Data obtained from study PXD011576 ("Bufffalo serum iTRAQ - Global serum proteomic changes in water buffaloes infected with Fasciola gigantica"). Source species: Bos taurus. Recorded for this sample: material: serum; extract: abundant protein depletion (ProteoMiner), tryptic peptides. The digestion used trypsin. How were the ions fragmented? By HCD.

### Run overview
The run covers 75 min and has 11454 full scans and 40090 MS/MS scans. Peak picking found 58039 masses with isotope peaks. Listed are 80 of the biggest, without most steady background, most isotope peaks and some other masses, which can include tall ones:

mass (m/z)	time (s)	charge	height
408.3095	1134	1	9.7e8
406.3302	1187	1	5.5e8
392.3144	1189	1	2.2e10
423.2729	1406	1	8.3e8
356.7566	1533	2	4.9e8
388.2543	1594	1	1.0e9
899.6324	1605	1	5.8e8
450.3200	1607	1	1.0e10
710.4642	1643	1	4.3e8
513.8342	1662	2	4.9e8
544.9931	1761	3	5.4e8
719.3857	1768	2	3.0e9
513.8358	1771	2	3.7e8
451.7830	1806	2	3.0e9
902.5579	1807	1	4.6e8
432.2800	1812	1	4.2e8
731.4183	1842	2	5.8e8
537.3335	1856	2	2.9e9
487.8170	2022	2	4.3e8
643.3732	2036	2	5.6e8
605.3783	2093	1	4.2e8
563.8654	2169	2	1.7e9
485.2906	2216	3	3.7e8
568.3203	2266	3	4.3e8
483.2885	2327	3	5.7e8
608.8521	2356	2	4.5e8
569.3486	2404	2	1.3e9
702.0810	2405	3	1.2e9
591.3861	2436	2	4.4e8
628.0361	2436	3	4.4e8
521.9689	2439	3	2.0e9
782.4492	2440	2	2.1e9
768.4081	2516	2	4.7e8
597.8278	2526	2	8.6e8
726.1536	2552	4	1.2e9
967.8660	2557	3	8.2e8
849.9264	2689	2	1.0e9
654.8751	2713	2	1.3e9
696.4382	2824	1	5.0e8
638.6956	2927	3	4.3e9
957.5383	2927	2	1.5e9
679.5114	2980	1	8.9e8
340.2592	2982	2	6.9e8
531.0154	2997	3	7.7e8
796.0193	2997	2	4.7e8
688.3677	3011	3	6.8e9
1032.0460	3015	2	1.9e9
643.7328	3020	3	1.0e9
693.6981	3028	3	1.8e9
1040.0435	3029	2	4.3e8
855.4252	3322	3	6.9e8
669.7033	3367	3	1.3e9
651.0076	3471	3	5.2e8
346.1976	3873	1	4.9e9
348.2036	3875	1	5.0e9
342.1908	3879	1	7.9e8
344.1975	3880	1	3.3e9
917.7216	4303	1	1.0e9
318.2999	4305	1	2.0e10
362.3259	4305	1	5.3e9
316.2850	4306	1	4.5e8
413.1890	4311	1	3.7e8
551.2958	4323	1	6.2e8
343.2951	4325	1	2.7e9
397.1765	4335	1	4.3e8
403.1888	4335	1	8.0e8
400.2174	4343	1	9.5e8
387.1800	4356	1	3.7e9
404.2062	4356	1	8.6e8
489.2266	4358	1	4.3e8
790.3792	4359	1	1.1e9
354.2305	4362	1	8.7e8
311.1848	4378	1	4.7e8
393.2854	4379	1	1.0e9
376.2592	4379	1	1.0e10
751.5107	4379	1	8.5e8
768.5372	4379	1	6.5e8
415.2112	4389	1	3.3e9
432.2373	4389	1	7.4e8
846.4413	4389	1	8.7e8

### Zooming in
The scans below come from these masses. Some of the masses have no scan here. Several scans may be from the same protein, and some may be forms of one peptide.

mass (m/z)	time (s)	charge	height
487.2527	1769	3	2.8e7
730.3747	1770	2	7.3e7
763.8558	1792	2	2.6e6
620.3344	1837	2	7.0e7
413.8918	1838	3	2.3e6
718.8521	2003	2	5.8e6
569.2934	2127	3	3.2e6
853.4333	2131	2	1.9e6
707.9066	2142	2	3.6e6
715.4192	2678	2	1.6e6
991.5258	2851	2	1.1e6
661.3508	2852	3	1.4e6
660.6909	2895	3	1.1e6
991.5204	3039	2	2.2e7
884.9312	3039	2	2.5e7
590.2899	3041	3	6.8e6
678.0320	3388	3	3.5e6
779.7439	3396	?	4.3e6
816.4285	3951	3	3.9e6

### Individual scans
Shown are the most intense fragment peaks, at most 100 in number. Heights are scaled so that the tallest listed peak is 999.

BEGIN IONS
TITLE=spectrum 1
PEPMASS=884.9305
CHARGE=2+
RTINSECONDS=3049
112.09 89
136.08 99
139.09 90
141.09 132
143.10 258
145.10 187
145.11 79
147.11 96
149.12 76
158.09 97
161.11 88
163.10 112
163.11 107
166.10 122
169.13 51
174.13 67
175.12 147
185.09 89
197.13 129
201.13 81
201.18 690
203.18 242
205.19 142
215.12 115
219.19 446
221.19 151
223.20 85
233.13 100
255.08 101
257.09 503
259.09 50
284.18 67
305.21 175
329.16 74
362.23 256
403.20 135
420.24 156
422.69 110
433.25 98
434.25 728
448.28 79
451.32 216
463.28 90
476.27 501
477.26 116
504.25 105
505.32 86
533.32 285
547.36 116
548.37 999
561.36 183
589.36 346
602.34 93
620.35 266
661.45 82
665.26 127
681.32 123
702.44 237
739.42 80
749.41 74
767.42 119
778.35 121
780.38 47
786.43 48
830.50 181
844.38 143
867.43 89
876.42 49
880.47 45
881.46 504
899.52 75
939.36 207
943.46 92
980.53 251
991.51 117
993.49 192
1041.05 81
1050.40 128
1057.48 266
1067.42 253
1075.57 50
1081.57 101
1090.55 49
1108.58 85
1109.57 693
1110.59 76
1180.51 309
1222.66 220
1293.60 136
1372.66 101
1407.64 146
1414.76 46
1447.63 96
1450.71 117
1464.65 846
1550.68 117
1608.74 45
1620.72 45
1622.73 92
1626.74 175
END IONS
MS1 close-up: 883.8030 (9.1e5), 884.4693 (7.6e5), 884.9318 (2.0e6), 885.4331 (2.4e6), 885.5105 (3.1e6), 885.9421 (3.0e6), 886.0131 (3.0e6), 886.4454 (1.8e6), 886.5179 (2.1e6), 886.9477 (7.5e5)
Explained peaks:
y1 +R	175.12
y4 +GNG	403.20
y5 +T	504.25
y6 +C[+58.0055]	665.26
y7 +I	778.35
y8 +C[+58.0055]	939.36
y9 +Q	1067.42
y10 +L	1180.51
y11 +L	1293.60
y12 +N	1407.64
b1 +[+304.2054]-G	362.23
b2 +N	476.27
b3 +L	589.36
b4 +L	702.44
b5 +Q	830.50
b6 +C[+58.0055]	991.51
y1-NH3	158.09
y2-NH3	215.12
y3-NH3	329.16
y9-NH3	1050.40
a2	448.28
a3	561.36
p-NH3^2	876.42
R-NH3 immonium	112.09
whole tag	305.21
Proposed peptides: {"[+304.2054]-GNLLQC[+58.0055]IC[+58.0055]TGNGR": "probable, 90%"}
Probably co-isolated: [iTRAQ8plex]-EVSFNVEIPK[iTRAQ8plex] (2+, m/z 885.51): y1 451.32, b2 533.32, y2 548.37, b3 620.35, b4 767.42, b5 881.46, b6 980.53, b7 1109.57, b8 1222.66

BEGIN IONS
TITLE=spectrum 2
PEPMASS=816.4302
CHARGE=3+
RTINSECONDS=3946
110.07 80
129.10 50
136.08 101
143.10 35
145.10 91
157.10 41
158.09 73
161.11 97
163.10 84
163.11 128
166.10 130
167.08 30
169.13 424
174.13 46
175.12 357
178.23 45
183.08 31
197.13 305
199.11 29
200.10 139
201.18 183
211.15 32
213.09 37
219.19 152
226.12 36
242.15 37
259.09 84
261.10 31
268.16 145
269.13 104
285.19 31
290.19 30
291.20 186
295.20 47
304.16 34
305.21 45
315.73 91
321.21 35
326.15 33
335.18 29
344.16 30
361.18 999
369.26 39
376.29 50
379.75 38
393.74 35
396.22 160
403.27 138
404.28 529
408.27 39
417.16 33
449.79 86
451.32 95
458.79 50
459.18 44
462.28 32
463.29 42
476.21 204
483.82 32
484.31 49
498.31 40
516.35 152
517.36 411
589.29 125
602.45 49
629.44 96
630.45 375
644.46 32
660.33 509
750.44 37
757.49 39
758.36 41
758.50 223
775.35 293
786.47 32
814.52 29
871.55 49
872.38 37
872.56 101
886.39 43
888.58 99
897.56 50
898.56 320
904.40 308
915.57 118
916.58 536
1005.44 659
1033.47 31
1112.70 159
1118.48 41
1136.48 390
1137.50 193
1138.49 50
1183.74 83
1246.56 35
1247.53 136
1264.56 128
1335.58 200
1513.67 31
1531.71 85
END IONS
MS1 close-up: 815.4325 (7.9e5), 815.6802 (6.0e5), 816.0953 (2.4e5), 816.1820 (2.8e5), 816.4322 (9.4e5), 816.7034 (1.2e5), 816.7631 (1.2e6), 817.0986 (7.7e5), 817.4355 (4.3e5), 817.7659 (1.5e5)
Explained peaks:
y1 +R	175.12
y2 +E	304.16
y3 +G	361.18
y4 +D	476.21
y5 +I	589.29
y6 +A	660.33
y7 +D	775.35
y8 +E	904.40
y9 +T	1005.44
y10 +M	1136.48
y11 +Q	1264.56
y12 +A	1335.58
y14 +PV	1531.71
b3 +[iTRAQ8plex]-ILV	630.45
b4 +Q	758.50
b6 +GT	916.58
b8 +PV	1112.70
b9 +A	1183.74
y1-NH3	158.09
y3-NH3	344.16
y4-NH3	459.18
y8-H2O	886.39
y10-H2O	1118.48
y11-NH3	1247.53
y14-H2O	1513.67
b6-H2O	898.56
a3	602.45
a6	888.58
internal PV-CO	169.13
internal PV	197.13
internal TP	199.11
internal AQ	200.10
internal PVA	268.16
internal PVAQ	396.22
internal TEDA	417.16
whole tag	305.21
Proposed peptides: {"[iTRAQ8plex]-ILVQGTPVAQMTEDAIDGER": "likely, 70%"}

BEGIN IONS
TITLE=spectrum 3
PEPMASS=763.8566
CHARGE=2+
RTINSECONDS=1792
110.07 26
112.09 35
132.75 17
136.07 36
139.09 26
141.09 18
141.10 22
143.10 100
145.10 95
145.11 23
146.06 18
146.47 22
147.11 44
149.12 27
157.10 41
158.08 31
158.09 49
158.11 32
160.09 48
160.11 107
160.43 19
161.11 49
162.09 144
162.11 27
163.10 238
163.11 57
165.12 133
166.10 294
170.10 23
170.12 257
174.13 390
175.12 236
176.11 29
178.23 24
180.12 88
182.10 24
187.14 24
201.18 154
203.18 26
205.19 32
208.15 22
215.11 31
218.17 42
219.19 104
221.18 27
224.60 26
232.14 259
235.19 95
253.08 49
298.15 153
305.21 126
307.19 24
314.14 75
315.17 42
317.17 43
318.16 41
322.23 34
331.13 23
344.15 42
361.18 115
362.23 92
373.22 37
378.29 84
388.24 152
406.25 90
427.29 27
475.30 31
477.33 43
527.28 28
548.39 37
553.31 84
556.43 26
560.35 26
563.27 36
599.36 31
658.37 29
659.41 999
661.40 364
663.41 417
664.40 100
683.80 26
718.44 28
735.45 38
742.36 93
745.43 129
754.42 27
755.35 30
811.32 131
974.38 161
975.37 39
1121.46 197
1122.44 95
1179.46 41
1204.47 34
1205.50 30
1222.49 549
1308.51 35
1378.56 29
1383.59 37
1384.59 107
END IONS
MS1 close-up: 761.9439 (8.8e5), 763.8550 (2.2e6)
Explained peaks:
y1 +R	175.12
y2 +G	232.14
y3 +E	361.18
y5 +TT	563.27
y7 +SC[+58.0055]	811.32
y8 +Y	974.38
y9 +F	1121.46
b1 +[+304.2054]-T	406.25
b2 +F	553.31
y1-NH3	158.09
y2-NH3	215.11
y3-NH3	344.15
p-NH3^2	755.35
R-NH3 immonium	112.09
Y immonium	136.07
Proposed peptides: {"[+304.2054]-TFYSC[+58.0055]TTEGR": "probable, 90%"}

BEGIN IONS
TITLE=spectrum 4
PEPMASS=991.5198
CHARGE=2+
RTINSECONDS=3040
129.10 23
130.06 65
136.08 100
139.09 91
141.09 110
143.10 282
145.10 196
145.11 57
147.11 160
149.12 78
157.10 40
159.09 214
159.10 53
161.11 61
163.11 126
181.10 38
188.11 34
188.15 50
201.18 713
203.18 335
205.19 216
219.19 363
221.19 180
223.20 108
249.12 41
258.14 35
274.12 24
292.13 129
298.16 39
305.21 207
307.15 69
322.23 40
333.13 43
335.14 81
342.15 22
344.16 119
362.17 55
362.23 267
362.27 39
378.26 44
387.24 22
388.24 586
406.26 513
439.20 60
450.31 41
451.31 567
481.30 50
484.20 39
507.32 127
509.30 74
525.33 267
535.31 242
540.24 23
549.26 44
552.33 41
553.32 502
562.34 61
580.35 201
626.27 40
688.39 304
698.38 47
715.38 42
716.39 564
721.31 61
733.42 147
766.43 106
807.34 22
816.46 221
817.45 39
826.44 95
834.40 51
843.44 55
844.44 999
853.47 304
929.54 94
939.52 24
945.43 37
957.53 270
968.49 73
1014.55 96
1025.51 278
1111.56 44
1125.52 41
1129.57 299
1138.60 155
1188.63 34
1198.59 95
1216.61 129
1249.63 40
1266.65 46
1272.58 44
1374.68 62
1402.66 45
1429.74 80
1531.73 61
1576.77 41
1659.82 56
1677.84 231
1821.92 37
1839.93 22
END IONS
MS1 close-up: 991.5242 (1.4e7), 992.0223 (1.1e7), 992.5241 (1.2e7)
Explained peaks:
y1 +K[iTRAQ8plex]	451.31
y2 +E	580.35
y3 +W	766.43
y4 +S	853.47
y5 +D	968.49
y6 +G	1025.51
y7 +I	1138.60
y8 +Q	1266.65
y10 +FY	1576.77
b1 +[iTRAQ8plex]-T	406.26
b2 +F	553.32
b3 +Y	716.39
b4 +Q	844.44
b5 +I	957.53
b6 +G	1014.55
b7 +D	1129.57
b8 +S	1216.61
b9 +W	1402.66
b10 +E	1531.73
y2-H2O	562.34
y8-NH3	1249.63
b2-H2O	535.31
b3-H2O	698.38
b4-H2O	826.44
b5-H2O	939.52
b7-H2O	1111.56
b8-H2O	1198.59
a1	378.26
a2	525.33
a3	688.39
internal SW	274.12
internal YQ	292.13
internal FYQ	439.20
Y immonium	136.08
W immonium	159.09
whole tag	305.21
Proposed peptides: {"[iTRAQ8plex]-TFYQIGDSWEK[iTRAQ8plex]": "confident, 99%"}

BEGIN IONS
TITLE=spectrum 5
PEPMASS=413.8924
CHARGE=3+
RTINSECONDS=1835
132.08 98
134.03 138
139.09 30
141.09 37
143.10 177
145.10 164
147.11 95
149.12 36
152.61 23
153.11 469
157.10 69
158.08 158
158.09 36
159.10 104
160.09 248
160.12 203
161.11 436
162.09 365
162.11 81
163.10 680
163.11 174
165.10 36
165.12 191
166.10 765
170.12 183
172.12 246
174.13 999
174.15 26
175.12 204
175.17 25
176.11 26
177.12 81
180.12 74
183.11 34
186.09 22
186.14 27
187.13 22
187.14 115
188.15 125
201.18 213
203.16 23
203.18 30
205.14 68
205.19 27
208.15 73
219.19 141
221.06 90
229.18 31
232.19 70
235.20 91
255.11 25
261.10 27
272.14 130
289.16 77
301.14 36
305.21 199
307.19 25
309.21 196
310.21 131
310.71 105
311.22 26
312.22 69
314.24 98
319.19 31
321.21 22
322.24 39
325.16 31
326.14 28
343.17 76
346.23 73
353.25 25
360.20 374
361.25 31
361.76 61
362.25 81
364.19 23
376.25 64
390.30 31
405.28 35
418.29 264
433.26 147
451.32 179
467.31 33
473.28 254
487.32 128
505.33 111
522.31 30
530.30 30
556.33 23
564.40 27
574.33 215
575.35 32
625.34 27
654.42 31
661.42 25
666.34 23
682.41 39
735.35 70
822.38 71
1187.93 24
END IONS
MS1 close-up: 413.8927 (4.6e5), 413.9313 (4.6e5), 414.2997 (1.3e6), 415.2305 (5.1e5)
Explained peaks:
y1 +R	175.12
y2 +N	289.16
y3 +A	360.20
y4 +I	473.28
y5 +T	574.33
y6 +C[+58.0055]	735.35
y7 +S	822.38
b1 +[+304.2054]-I	418.29
b2 +S	505.33
b3 +C[+58.0055]	666.34
y1-NH3	158.09
y2-NH3	272.14
y3-NH3	343.17
b2-H2O	487.32
a1	390.30
Proposed peptides: {"[+304.2054]-ISC[+58.0055]TIANR": "probable, 90%"}

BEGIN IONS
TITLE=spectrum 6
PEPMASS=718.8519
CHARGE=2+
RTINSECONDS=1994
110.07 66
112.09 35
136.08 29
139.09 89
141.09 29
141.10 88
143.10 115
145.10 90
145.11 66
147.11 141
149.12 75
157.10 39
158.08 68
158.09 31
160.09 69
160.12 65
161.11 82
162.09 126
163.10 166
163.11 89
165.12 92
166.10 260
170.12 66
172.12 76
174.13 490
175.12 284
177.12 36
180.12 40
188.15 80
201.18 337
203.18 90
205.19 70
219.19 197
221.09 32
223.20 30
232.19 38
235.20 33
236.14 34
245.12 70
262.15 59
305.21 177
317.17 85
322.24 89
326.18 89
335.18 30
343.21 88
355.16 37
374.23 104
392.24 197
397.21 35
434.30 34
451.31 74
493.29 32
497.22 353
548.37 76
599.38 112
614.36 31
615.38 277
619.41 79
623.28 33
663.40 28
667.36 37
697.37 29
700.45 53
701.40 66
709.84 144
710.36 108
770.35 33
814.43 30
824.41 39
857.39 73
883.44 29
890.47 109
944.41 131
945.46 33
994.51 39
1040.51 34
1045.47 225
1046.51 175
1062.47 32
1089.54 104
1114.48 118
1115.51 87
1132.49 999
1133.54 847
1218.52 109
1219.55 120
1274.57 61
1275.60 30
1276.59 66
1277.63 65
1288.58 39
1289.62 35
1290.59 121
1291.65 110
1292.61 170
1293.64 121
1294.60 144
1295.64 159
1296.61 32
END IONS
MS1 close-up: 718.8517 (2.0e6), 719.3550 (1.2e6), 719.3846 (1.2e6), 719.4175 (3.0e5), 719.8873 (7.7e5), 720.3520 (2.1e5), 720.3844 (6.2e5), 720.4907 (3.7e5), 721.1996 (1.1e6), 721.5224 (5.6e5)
Explained peaks:
y1 +R	175.12
y2 +S	262.15
y5 +SC[+58.0055]L	623.28
y6 +F	770.35
y7 +S	857.39
y8 +S	944.41
y9 +T	1045.47
b1 +[+304.2054]-S	392.24
b2 +T	493.29
b4 +SS	667.36
b5 +F	814.43
b7 +SC[+58.0055]	1062.47
y1-NH3	158.09
y2-NH3	245.12
b6-H2O	883.44
p-H2O^2	709.84
R-NH3 immonium	112.09
Proposed peptides: {"[+304.2054]-STSSFSC[+58.0055]LSR": "probable, 90%"}

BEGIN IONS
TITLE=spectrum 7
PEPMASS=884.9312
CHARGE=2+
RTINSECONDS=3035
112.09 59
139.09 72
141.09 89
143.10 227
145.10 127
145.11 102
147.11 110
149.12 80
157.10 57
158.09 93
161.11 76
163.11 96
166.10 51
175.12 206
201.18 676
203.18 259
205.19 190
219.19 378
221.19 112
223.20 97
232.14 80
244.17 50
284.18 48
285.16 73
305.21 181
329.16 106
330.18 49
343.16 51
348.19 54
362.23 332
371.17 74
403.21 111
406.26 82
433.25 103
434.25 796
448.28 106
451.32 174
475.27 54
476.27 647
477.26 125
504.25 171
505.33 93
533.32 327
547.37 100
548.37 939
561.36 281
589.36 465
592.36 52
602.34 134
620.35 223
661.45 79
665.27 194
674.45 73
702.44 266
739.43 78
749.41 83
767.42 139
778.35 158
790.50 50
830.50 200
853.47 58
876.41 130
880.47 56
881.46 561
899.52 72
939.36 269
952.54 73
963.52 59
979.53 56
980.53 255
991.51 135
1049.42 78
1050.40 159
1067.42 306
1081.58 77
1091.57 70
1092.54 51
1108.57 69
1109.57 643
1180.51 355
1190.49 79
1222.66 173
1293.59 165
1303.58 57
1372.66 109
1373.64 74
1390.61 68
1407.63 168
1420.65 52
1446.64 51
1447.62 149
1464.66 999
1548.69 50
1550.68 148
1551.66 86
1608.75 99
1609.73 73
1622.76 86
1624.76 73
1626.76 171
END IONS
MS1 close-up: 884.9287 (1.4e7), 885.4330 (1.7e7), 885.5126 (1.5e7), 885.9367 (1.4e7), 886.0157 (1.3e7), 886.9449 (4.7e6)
The same precursor as scan 1 and at about the same time. The peaks in common include scan 1's y5, y6, y7, y8, y9, y10, y11 and y12.
Explained peaks:
y1 +R	175.12
y2 +G	232.14
y4 +GN	403.21
y5 +T	504.25
y6 +C[+58.0055]	665.27
y7 +I	778.35
y8 +C[+58.0055]	939.36
y9 +Q	1067.42
y10 +L	1180.51
y11 +L	1293.59
y12 +N	1407.63
b1 +[+304.2054]-G	362.23
b2 +N	476.27
b3 +L	589.36
b4 +L	702.44
b5 +Q	830.50
b6 +C[+58.0055]	991.51
y1-NH3	158.09
y3-NH3	329.16
y9-H2O	1049.42
y9-NH3	1050.40
y12-NH3	1390.61
a2	448.28
a3	561.36
a4	674.45
a6	963.52
p-NH3^2	876.41
R-NH3 immonium	112.09
Proposed peptides: {"[+304.2054]-GNLLQC[+58.0055]IC[+58.0055]TGNGR": "probable, 90%"}
Probably co-isolated: [iTRAQ8plex]-EVSFNVEIPK[iTRAQ8plex] (2+, m/z 885.51): y1 451.32, b2 533.32, y2 548.37, b3 620.35, y3 661.45, b4 767.42, y4 790.50, b5 881.46, b6 980.53, b7 1109.57, b8 1222.66

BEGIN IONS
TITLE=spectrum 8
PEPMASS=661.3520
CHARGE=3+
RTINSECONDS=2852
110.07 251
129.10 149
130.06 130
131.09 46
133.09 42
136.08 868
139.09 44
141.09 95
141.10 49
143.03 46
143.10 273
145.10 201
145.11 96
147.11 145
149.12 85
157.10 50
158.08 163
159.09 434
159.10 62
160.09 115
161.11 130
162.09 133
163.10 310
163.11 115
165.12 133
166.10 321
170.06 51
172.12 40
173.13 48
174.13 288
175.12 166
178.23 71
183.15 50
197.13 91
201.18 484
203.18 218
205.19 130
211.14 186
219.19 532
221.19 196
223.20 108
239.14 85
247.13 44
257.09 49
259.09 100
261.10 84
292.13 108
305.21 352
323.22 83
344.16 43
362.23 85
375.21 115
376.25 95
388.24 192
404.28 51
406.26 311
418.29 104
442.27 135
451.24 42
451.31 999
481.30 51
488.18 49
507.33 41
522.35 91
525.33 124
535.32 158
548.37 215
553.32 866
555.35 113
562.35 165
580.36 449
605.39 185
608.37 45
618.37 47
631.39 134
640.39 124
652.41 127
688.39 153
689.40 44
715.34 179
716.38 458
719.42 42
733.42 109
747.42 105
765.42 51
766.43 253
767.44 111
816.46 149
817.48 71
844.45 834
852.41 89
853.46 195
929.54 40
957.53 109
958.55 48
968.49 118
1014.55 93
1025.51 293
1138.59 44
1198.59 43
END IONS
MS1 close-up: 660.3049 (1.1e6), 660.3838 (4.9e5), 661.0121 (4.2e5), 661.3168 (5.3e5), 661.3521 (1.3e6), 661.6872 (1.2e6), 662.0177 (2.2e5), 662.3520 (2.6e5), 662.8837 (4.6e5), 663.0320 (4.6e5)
Same neutral mass as scan 4, at another charge, but 3 min earlier. Recurring here: scan 4's b6, y1, y2, y3, y4, y5, y6 and y7.
Explained peaks:
y1 +K[iTRAQ8plex]	451.31
y2 +E	580.36
y3 +W	766.43
y4 +S	853.46
y5 +D	968.49
y6 +G	1025.51
y7 +I	1138.59
b1 +[iTRAQ8plex]-T	406.26
b2 +F	553.32
b3 +Y	716.38
b4 +Q	844.45
b5 +I	957.53
b6 +G	1014.55
y2-H2O	562.35
y3-NH3^2	375.21
b2-H2O	535.32
b8-H2O	1198.59
a2	525.33
a3	688.39
internal YQ	292.13
Y immonium	136.08
W immonium	159.09
whole tag	305.21
Proposed peptides: {"[iTRAQ8plex]-TFYQIGDSWEK[iTRAQ8plex]": "confident, 99%"}

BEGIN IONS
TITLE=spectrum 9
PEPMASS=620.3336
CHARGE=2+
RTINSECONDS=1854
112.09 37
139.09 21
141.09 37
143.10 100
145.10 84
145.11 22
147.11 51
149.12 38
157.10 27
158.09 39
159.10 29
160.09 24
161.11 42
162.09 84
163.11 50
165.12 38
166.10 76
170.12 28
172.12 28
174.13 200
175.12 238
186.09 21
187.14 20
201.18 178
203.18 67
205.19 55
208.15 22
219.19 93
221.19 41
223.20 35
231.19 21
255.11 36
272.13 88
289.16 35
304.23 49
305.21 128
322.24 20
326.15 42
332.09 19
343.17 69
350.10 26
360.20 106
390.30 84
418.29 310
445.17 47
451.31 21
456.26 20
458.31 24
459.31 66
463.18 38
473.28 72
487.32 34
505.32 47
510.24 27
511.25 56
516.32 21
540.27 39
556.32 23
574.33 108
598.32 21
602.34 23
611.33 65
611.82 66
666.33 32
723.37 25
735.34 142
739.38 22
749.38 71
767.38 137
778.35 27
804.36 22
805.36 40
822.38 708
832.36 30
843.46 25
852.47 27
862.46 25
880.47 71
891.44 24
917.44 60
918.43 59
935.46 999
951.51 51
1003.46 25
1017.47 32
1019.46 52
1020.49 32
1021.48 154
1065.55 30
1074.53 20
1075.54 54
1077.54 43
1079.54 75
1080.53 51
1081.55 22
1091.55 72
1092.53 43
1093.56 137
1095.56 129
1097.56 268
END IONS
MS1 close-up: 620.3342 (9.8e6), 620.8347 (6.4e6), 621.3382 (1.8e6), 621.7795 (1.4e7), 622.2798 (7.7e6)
The same neutral mass as scan 5, at another charge and at about the same time. Recurring here: scan 5's b3, y1, y2, y3, y4, y5, y6 and y7.
Explained peaks:
y1 +R	175.12
y2 +N	289.16
y3 +A	360.20
y4 +I	473.28
y5 +T	574.33
y6 +C[+58.0055]	735.34
y7 +S	822.38
b1 +[+304.2054]-I	418.29
b2 +S	505.32
b3 +C[+58.0055]	666.33
b4 +T	767.38
b5 +I	880.47
b6 +A	951.51
b7 +N	1065.55
y1-NH3	158.09
y2-NH3	272.13
y3-NH3	343.17
y4-NH3	456.26
y5-H2O	556.32
y7-H2O	804.36
y7-NH3	805.36
b2-H2O	487.32
b4-H2O	749.38
b5-H2O	862.46
a1	390.30
p-H2O^2	611.33
p-NH3^2	611.82
internal SC[+58.0055]T-H2O	332.09
internal SC[+58.0055]T	350.10
internal SC[+58.0055]TI	463.18
R-NH3 immonium	112.09
Proposed peptides: {"[+304.2054]-ISC[+58.0055]TIANR": "probable, 90%"}

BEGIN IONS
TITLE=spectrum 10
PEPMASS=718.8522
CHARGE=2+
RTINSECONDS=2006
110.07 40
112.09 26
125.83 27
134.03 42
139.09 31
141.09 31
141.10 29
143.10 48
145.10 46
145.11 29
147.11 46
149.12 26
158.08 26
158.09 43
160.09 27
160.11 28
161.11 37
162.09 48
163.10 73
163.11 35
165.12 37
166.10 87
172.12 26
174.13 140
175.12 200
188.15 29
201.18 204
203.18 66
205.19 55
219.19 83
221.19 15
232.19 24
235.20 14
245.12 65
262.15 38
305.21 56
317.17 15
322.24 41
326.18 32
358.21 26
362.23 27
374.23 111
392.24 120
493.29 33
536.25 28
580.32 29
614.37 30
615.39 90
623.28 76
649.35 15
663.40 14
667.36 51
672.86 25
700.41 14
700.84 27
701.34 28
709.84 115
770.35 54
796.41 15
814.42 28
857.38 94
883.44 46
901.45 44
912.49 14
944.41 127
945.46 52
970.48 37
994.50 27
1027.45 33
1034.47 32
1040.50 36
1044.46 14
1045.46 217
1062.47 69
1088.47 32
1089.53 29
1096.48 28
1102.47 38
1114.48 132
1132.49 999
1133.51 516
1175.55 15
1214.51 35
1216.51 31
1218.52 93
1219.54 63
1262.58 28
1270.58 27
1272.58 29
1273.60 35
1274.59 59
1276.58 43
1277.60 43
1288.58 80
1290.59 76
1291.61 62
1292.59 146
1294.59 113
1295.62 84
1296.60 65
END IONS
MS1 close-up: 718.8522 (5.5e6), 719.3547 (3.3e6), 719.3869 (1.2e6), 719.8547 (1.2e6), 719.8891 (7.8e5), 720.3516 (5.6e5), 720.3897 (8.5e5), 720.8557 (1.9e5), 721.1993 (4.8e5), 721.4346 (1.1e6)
Same precursor as scan 6 and at about the same time. Recurring here: that scan's b7, y1, y2, y5, y6, y7, y8 and y9.
Explained peaks:
y1 +R	175.12
y2 +S	262.15
y4 +C[+58.0055]L	536.25
y5 +S	623.28
y6 +F	770.35
y7 +S	857.38
y8 +S	944.41
y9 +T	1045.46
b1 +[+304.2054]-S	392.24
b2 +T	493.29
b3 +S	580.32
b4 +S	667.36
b5 +F	814.42
b6 +S	901.45
b7 +C[+58.0055]	1062.47
b8 +L	1175.55
b9 +S	1262.58
y1-NH3	158.09
y2-NH3	245.12
y3-NH3	358.21
y9-H2O	1027.45
b4-H2O	649.35
b5-H2O	796.41
b6-H2O	883.44
b7-H2O	1044.46
a7	1034.47
p-H2O^2	709.84
R-NH3 immonium	112.09
whole tag	305.21
Proposed peptides: {"[+304.2054]-STSSFSC[+58.0055]LSR": "probable, 90%"}

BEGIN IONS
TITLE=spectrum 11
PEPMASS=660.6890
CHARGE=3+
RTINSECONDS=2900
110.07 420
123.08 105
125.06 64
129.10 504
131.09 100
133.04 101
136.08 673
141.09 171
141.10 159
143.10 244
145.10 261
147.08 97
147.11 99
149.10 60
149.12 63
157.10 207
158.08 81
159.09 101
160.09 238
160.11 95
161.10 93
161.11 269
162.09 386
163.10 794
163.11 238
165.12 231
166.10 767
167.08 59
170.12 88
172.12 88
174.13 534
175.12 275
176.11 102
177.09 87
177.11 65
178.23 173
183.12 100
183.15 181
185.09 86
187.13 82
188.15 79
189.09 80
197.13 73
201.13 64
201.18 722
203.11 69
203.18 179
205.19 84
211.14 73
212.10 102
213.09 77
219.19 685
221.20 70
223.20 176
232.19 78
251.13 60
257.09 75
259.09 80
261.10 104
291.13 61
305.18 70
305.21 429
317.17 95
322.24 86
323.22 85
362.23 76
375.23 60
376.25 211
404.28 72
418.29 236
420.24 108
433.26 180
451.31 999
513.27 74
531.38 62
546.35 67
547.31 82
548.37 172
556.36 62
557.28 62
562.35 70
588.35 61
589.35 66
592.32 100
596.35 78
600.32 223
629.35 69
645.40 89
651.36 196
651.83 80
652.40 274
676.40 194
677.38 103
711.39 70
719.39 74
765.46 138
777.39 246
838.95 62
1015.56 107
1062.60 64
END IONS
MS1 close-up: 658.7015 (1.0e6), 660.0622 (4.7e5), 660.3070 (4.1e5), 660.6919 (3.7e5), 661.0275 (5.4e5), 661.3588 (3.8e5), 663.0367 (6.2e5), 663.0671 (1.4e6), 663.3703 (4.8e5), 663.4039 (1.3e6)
Explained peaks: none
Proposed peptides: unassigned

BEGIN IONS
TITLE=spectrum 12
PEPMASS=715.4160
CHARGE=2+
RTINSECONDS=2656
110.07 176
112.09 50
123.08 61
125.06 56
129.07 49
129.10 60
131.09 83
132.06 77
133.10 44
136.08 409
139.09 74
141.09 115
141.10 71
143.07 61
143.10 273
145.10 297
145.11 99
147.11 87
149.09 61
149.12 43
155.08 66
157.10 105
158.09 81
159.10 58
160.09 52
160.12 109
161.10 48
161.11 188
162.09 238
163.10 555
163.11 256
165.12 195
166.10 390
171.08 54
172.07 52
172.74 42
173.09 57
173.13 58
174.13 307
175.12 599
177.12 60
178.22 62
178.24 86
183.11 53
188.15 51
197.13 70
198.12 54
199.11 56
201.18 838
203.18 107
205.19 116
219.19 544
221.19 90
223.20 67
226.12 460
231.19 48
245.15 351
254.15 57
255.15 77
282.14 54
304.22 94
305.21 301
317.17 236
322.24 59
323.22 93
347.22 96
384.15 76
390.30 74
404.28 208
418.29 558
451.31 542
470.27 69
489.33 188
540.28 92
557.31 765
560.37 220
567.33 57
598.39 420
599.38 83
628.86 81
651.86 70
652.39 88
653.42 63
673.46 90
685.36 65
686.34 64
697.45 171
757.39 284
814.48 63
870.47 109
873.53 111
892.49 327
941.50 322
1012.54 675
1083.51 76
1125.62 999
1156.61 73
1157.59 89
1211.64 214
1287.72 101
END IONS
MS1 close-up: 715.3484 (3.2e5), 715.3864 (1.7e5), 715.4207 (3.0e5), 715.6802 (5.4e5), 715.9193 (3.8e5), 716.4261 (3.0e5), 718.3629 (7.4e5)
Explained peaks:
y1 +R	175.12
y5	557.31
y6 +E	686.34
y7 +A	757.39
y8 +I	870.47
y9 +A	941.50
y10 +A	1012.54
b1 +[iTRAQ8plex]-L	418.29
b2 +A	489.33
b3 +A	560.37
b4 +I	673.46
b6 +AE	873.53
y1-NH3	158.09
y5-NH3	540.28
a1	390.30
internal PGV	254.15
R-NH3 immonium	112.09
whole tag	305.21
Proposed peptides: {"[iTRAQ8plex]-LAAIAEPGVER": "confident, 99%"}

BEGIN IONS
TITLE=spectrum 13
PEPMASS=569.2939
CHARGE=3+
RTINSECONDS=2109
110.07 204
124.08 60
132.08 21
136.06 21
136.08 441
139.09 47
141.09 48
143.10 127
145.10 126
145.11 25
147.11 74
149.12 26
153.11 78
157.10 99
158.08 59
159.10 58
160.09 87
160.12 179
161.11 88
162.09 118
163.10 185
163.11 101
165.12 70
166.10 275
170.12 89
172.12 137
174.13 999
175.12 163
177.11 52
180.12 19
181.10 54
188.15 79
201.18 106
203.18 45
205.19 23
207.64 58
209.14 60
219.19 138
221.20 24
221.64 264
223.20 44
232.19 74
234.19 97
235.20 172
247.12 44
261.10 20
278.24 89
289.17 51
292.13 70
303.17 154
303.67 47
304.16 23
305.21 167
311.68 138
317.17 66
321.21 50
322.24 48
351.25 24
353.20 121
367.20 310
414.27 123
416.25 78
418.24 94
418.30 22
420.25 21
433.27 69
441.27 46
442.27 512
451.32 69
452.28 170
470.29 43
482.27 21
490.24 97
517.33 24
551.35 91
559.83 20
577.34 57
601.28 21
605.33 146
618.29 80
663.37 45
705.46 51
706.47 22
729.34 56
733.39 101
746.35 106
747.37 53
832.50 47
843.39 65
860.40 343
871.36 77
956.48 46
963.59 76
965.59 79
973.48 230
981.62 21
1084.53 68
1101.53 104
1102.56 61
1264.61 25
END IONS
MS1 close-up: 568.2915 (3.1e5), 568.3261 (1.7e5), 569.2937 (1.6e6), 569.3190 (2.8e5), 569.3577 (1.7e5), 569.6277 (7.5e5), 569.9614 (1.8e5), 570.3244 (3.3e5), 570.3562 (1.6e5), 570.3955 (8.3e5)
Explained peaks:
y1 +R	175.12
y2 +E	304.16
y3 +W	490.24
y4 +Q	618.29
y5 +Q	746.35
y6 +N	860.40
y7 +I	973.48
y8 +Q	1101.53
y9 +Y	1264.61
b1 +[iTRAQ8plex]-H	442.27
b1^2	221.64
b2 +Y	605.33
b2^2	303.17
b3 +Q	733.39
b3^2	367.20
y4-NH3	601.28
y5-NH3	729.34
y6-NH3	843.39
y8-NH3	1084.53
a1	414.27
a2	577.34
H immonium	110.07
Y immonium	136.08
whole tag	305.21
Proposed peptides: {"[iTRAQ8plex]-HYQINQQWER": "confident, 99%"}

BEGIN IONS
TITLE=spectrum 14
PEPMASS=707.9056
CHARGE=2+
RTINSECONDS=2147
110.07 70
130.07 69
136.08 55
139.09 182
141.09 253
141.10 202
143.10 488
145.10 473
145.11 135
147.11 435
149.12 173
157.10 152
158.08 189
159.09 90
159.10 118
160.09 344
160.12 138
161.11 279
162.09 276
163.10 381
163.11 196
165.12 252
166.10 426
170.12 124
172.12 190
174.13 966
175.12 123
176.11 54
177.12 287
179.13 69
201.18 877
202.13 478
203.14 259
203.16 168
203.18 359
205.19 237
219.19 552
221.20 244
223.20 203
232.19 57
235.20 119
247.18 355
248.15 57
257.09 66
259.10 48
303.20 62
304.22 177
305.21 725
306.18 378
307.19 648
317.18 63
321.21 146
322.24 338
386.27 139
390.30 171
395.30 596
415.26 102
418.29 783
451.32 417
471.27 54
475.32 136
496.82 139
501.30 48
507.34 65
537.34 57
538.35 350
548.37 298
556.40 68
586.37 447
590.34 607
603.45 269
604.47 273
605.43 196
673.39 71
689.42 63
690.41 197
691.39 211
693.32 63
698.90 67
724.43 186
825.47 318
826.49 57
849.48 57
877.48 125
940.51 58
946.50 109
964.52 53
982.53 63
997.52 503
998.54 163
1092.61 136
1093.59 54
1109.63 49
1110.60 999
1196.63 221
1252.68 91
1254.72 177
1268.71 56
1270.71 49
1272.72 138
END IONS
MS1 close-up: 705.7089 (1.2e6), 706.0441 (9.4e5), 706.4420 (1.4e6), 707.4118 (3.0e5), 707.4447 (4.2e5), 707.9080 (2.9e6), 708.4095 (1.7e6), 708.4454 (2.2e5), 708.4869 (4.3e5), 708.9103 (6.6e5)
Explained peaks:
y1 +K[iTRAQ8plex]	451.32
y2 +S	538.35
y3 +W	724.43
y4 +T	825.47
y5 +D	940.51
y6 +G	997.52
b1 +[iTRAQ8plex]-I	418.29
b2 +G	475.32
b3 +D	590.34
b4 +T	691.39
b6-H2O	946.50
a1	390.30
p-H2O^2	698.90
W immonium	159.09
whole tag	305.21
Proposed peptides: {"[iTRAQ8plex]-IGDTWSK[iTRAQ8plex]": "confident, 99%"}

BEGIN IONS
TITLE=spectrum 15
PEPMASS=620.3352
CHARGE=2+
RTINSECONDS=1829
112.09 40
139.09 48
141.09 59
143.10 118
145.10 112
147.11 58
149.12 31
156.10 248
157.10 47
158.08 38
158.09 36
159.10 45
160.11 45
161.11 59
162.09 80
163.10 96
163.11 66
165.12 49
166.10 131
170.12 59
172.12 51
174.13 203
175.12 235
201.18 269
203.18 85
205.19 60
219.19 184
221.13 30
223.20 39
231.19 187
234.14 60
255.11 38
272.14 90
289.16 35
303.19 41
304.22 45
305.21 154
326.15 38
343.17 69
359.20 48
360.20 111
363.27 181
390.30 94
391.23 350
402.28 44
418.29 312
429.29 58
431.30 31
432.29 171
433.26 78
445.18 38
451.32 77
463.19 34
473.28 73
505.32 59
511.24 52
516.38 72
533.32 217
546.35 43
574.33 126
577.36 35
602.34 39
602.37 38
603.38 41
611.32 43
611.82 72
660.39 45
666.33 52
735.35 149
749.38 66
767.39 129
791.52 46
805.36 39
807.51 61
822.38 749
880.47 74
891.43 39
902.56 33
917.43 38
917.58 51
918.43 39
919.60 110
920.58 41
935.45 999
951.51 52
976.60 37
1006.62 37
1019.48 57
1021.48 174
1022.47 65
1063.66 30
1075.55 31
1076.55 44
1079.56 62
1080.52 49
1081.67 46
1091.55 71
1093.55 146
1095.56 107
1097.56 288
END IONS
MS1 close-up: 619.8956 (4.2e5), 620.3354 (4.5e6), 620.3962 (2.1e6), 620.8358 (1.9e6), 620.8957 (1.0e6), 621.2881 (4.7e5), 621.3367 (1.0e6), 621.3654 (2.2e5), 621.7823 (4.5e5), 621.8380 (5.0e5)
The same neutral mass as scan 5, in a different charge state and at about the same time. Recurring here: that scan's b3, y1, y2, y3, y4, y5, y6 and y7.
Explained peaks:
y1 +R	175.12
y2 +N	289.16
y3 +A	360.20
y4 +I	473.28
y5 +T	574.33
y6 +C[+58.0055]	735.35
y7 +S	822.38
b1 +[+304.2054]-I	418.29
b2 +S	505.32
b3 +C[+58.0055]	666.33
b4 +T	767.39
b5 +I	880.47
b6 +A	951.51
y1-NH3	158.09
y2-NH3	272.14
y3-NH3	343.17
y7-NH3	805.36
b4-H2O	749.38
a1	390.30
p-H2O^2	611.32
p-NH3^2	611.82
internal SC[+58.0055]TI	463.19
R-NH3 immonium	112.09
Proposed peptides: {"[+304.2054]-ISC[+58.0055]TIANR": "probable, 90%"}

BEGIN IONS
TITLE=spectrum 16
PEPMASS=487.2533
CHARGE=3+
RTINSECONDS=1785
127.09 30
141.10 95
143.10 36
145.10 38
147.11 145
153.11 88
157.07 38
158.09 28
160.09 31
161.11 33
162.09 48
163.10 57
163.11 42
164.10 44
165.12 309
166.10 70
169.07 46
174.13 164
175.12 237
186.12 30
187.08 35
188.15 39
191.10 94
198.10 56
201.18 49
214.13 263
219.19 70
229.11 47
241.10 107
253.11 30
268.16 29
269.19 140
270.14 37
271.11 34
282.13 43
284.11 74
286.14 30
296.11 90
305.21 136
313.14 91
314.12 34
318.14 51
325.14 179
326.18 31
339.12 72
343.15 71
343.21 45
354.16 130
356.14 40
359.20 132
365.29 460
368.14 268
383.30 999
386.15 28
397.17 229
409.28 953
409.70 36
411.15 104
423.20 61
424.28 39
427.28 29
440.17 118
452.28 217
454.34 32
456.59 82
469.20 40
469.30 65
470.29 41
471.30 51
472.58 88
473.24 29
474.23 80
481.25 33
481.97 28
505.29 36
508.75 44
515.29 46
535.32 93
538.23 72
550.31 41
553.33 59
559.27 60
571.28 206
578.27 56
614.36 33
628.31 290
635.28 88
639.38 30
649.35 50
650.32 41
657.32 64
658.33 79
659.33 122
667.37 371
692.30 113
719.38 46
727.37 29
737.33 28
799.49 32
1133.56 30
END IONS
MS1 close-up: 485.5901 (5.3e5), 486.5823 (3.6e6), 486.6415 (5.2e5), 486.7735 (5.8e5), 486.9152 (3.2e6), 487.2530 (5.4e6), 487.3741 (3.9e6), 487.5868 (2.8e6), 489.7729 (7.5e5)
Explained peaks:
y1 +R	175.12
y3 +TM[Oxidation]	423.20
y4 +D	538.23
y5 +P	635.28
y5^2	318.14
y6 +G	692.30
b1 +[iTRAQ8plex]-F	452.28
b2 +T	553.33
b3 +N	667.37
y1-NH3	158.09
y3-CH4SO	359.20
y4-CH4SO	474.23
y5-CH4SO	571.28
y5-CH4SO^2	286.14
y6-CH4SO	628.31
y7-CH4SO	727.37
b2-H2O	535.32
a1	424.28
a3	639.38
whole tag	305.21
Proposed peptides: {"[iTRAQ8plex]-FTNVGPDTM[Oxidation]R via the M+2 peak": "probable, 90%"}

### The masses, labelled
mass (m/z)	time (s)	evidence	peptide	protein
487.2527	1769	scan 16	[iTRAQ8plex]-FTNVGPDTM[Oxidation]R via the M+2 peak	FN1
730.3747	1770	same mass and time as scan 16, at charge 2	[iTRAQ8plex]-FTNVGPDTM[Oxidation]R via the M+2 peak	FN1
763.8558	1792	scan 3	[+304.2054]-TFYSC[+58.0055]TTEGR	FN1
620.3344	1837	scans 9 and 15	[+304.2054]-ISC[+58.0055]TIANR	FN1
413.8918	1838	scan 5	[+304.2054]-ISC[+58.0055]TIANR	FN1
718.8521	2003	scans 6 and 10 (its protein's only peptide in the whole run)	[+304.2054]-STSSFSC[+58.0055]LSR	KRT2 of Homo sapiens (or a close relative), a contaminant (rests on one peptide)
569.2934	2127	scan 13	[iTRAQ8plex]-HYQINQQWER	FN1
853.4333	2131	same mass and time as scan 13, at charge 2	[iTRAQ8plex]-HYQINQQWER	FN1
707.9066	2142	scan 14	[iTRAQ8plex]-IGDTWSK[iTRAQ8plex]	FN1
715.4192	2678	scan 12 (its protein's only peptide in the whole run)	[iTRAQ8plex]-LAAIAEPGVER	PSMB6 (rests on one peptide)
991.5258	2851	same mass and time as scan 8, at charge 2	[iTRAQ8plex]-TFYQIGDSWEK[iTRAQ8plex]	FN1
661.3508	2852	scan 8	[iTRAQ8plex]-TFYQIGDSWEK[iTRAQ8plex]	FN1
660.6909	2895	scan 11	unassigned	-
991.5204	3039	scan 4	[iTRAQ8plex]-TFYQIGDSWEK[iTRAQ8plex]	FN1
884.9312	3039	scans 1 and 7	[+304.2054]-GNLLQC[+58.0055]IC[+58.0055]TGNGR	FN1
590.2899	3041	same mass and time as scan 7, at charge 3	[+304.2054]-GNLLQC[+58.0055]IC[+58.0055]TGNGR	FN1
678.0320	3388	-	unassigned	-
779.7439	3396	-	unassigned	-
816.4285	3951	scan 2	[iTRAQ8plex]-ILVQGTPVAQMTEDAIDGER (uncertain)	-

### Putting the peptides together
- Scans 1, 3, 4, 5, 7, 8, 9, 13, 14, 15 and 16: 7 peptides of Fibronectin (FN1, P07589, Bos taurus). These scans cover residues 59-68, 134-141, 243-249, 254-266, 371-380, 569-579 and 1367-1376 of its 2478 residues.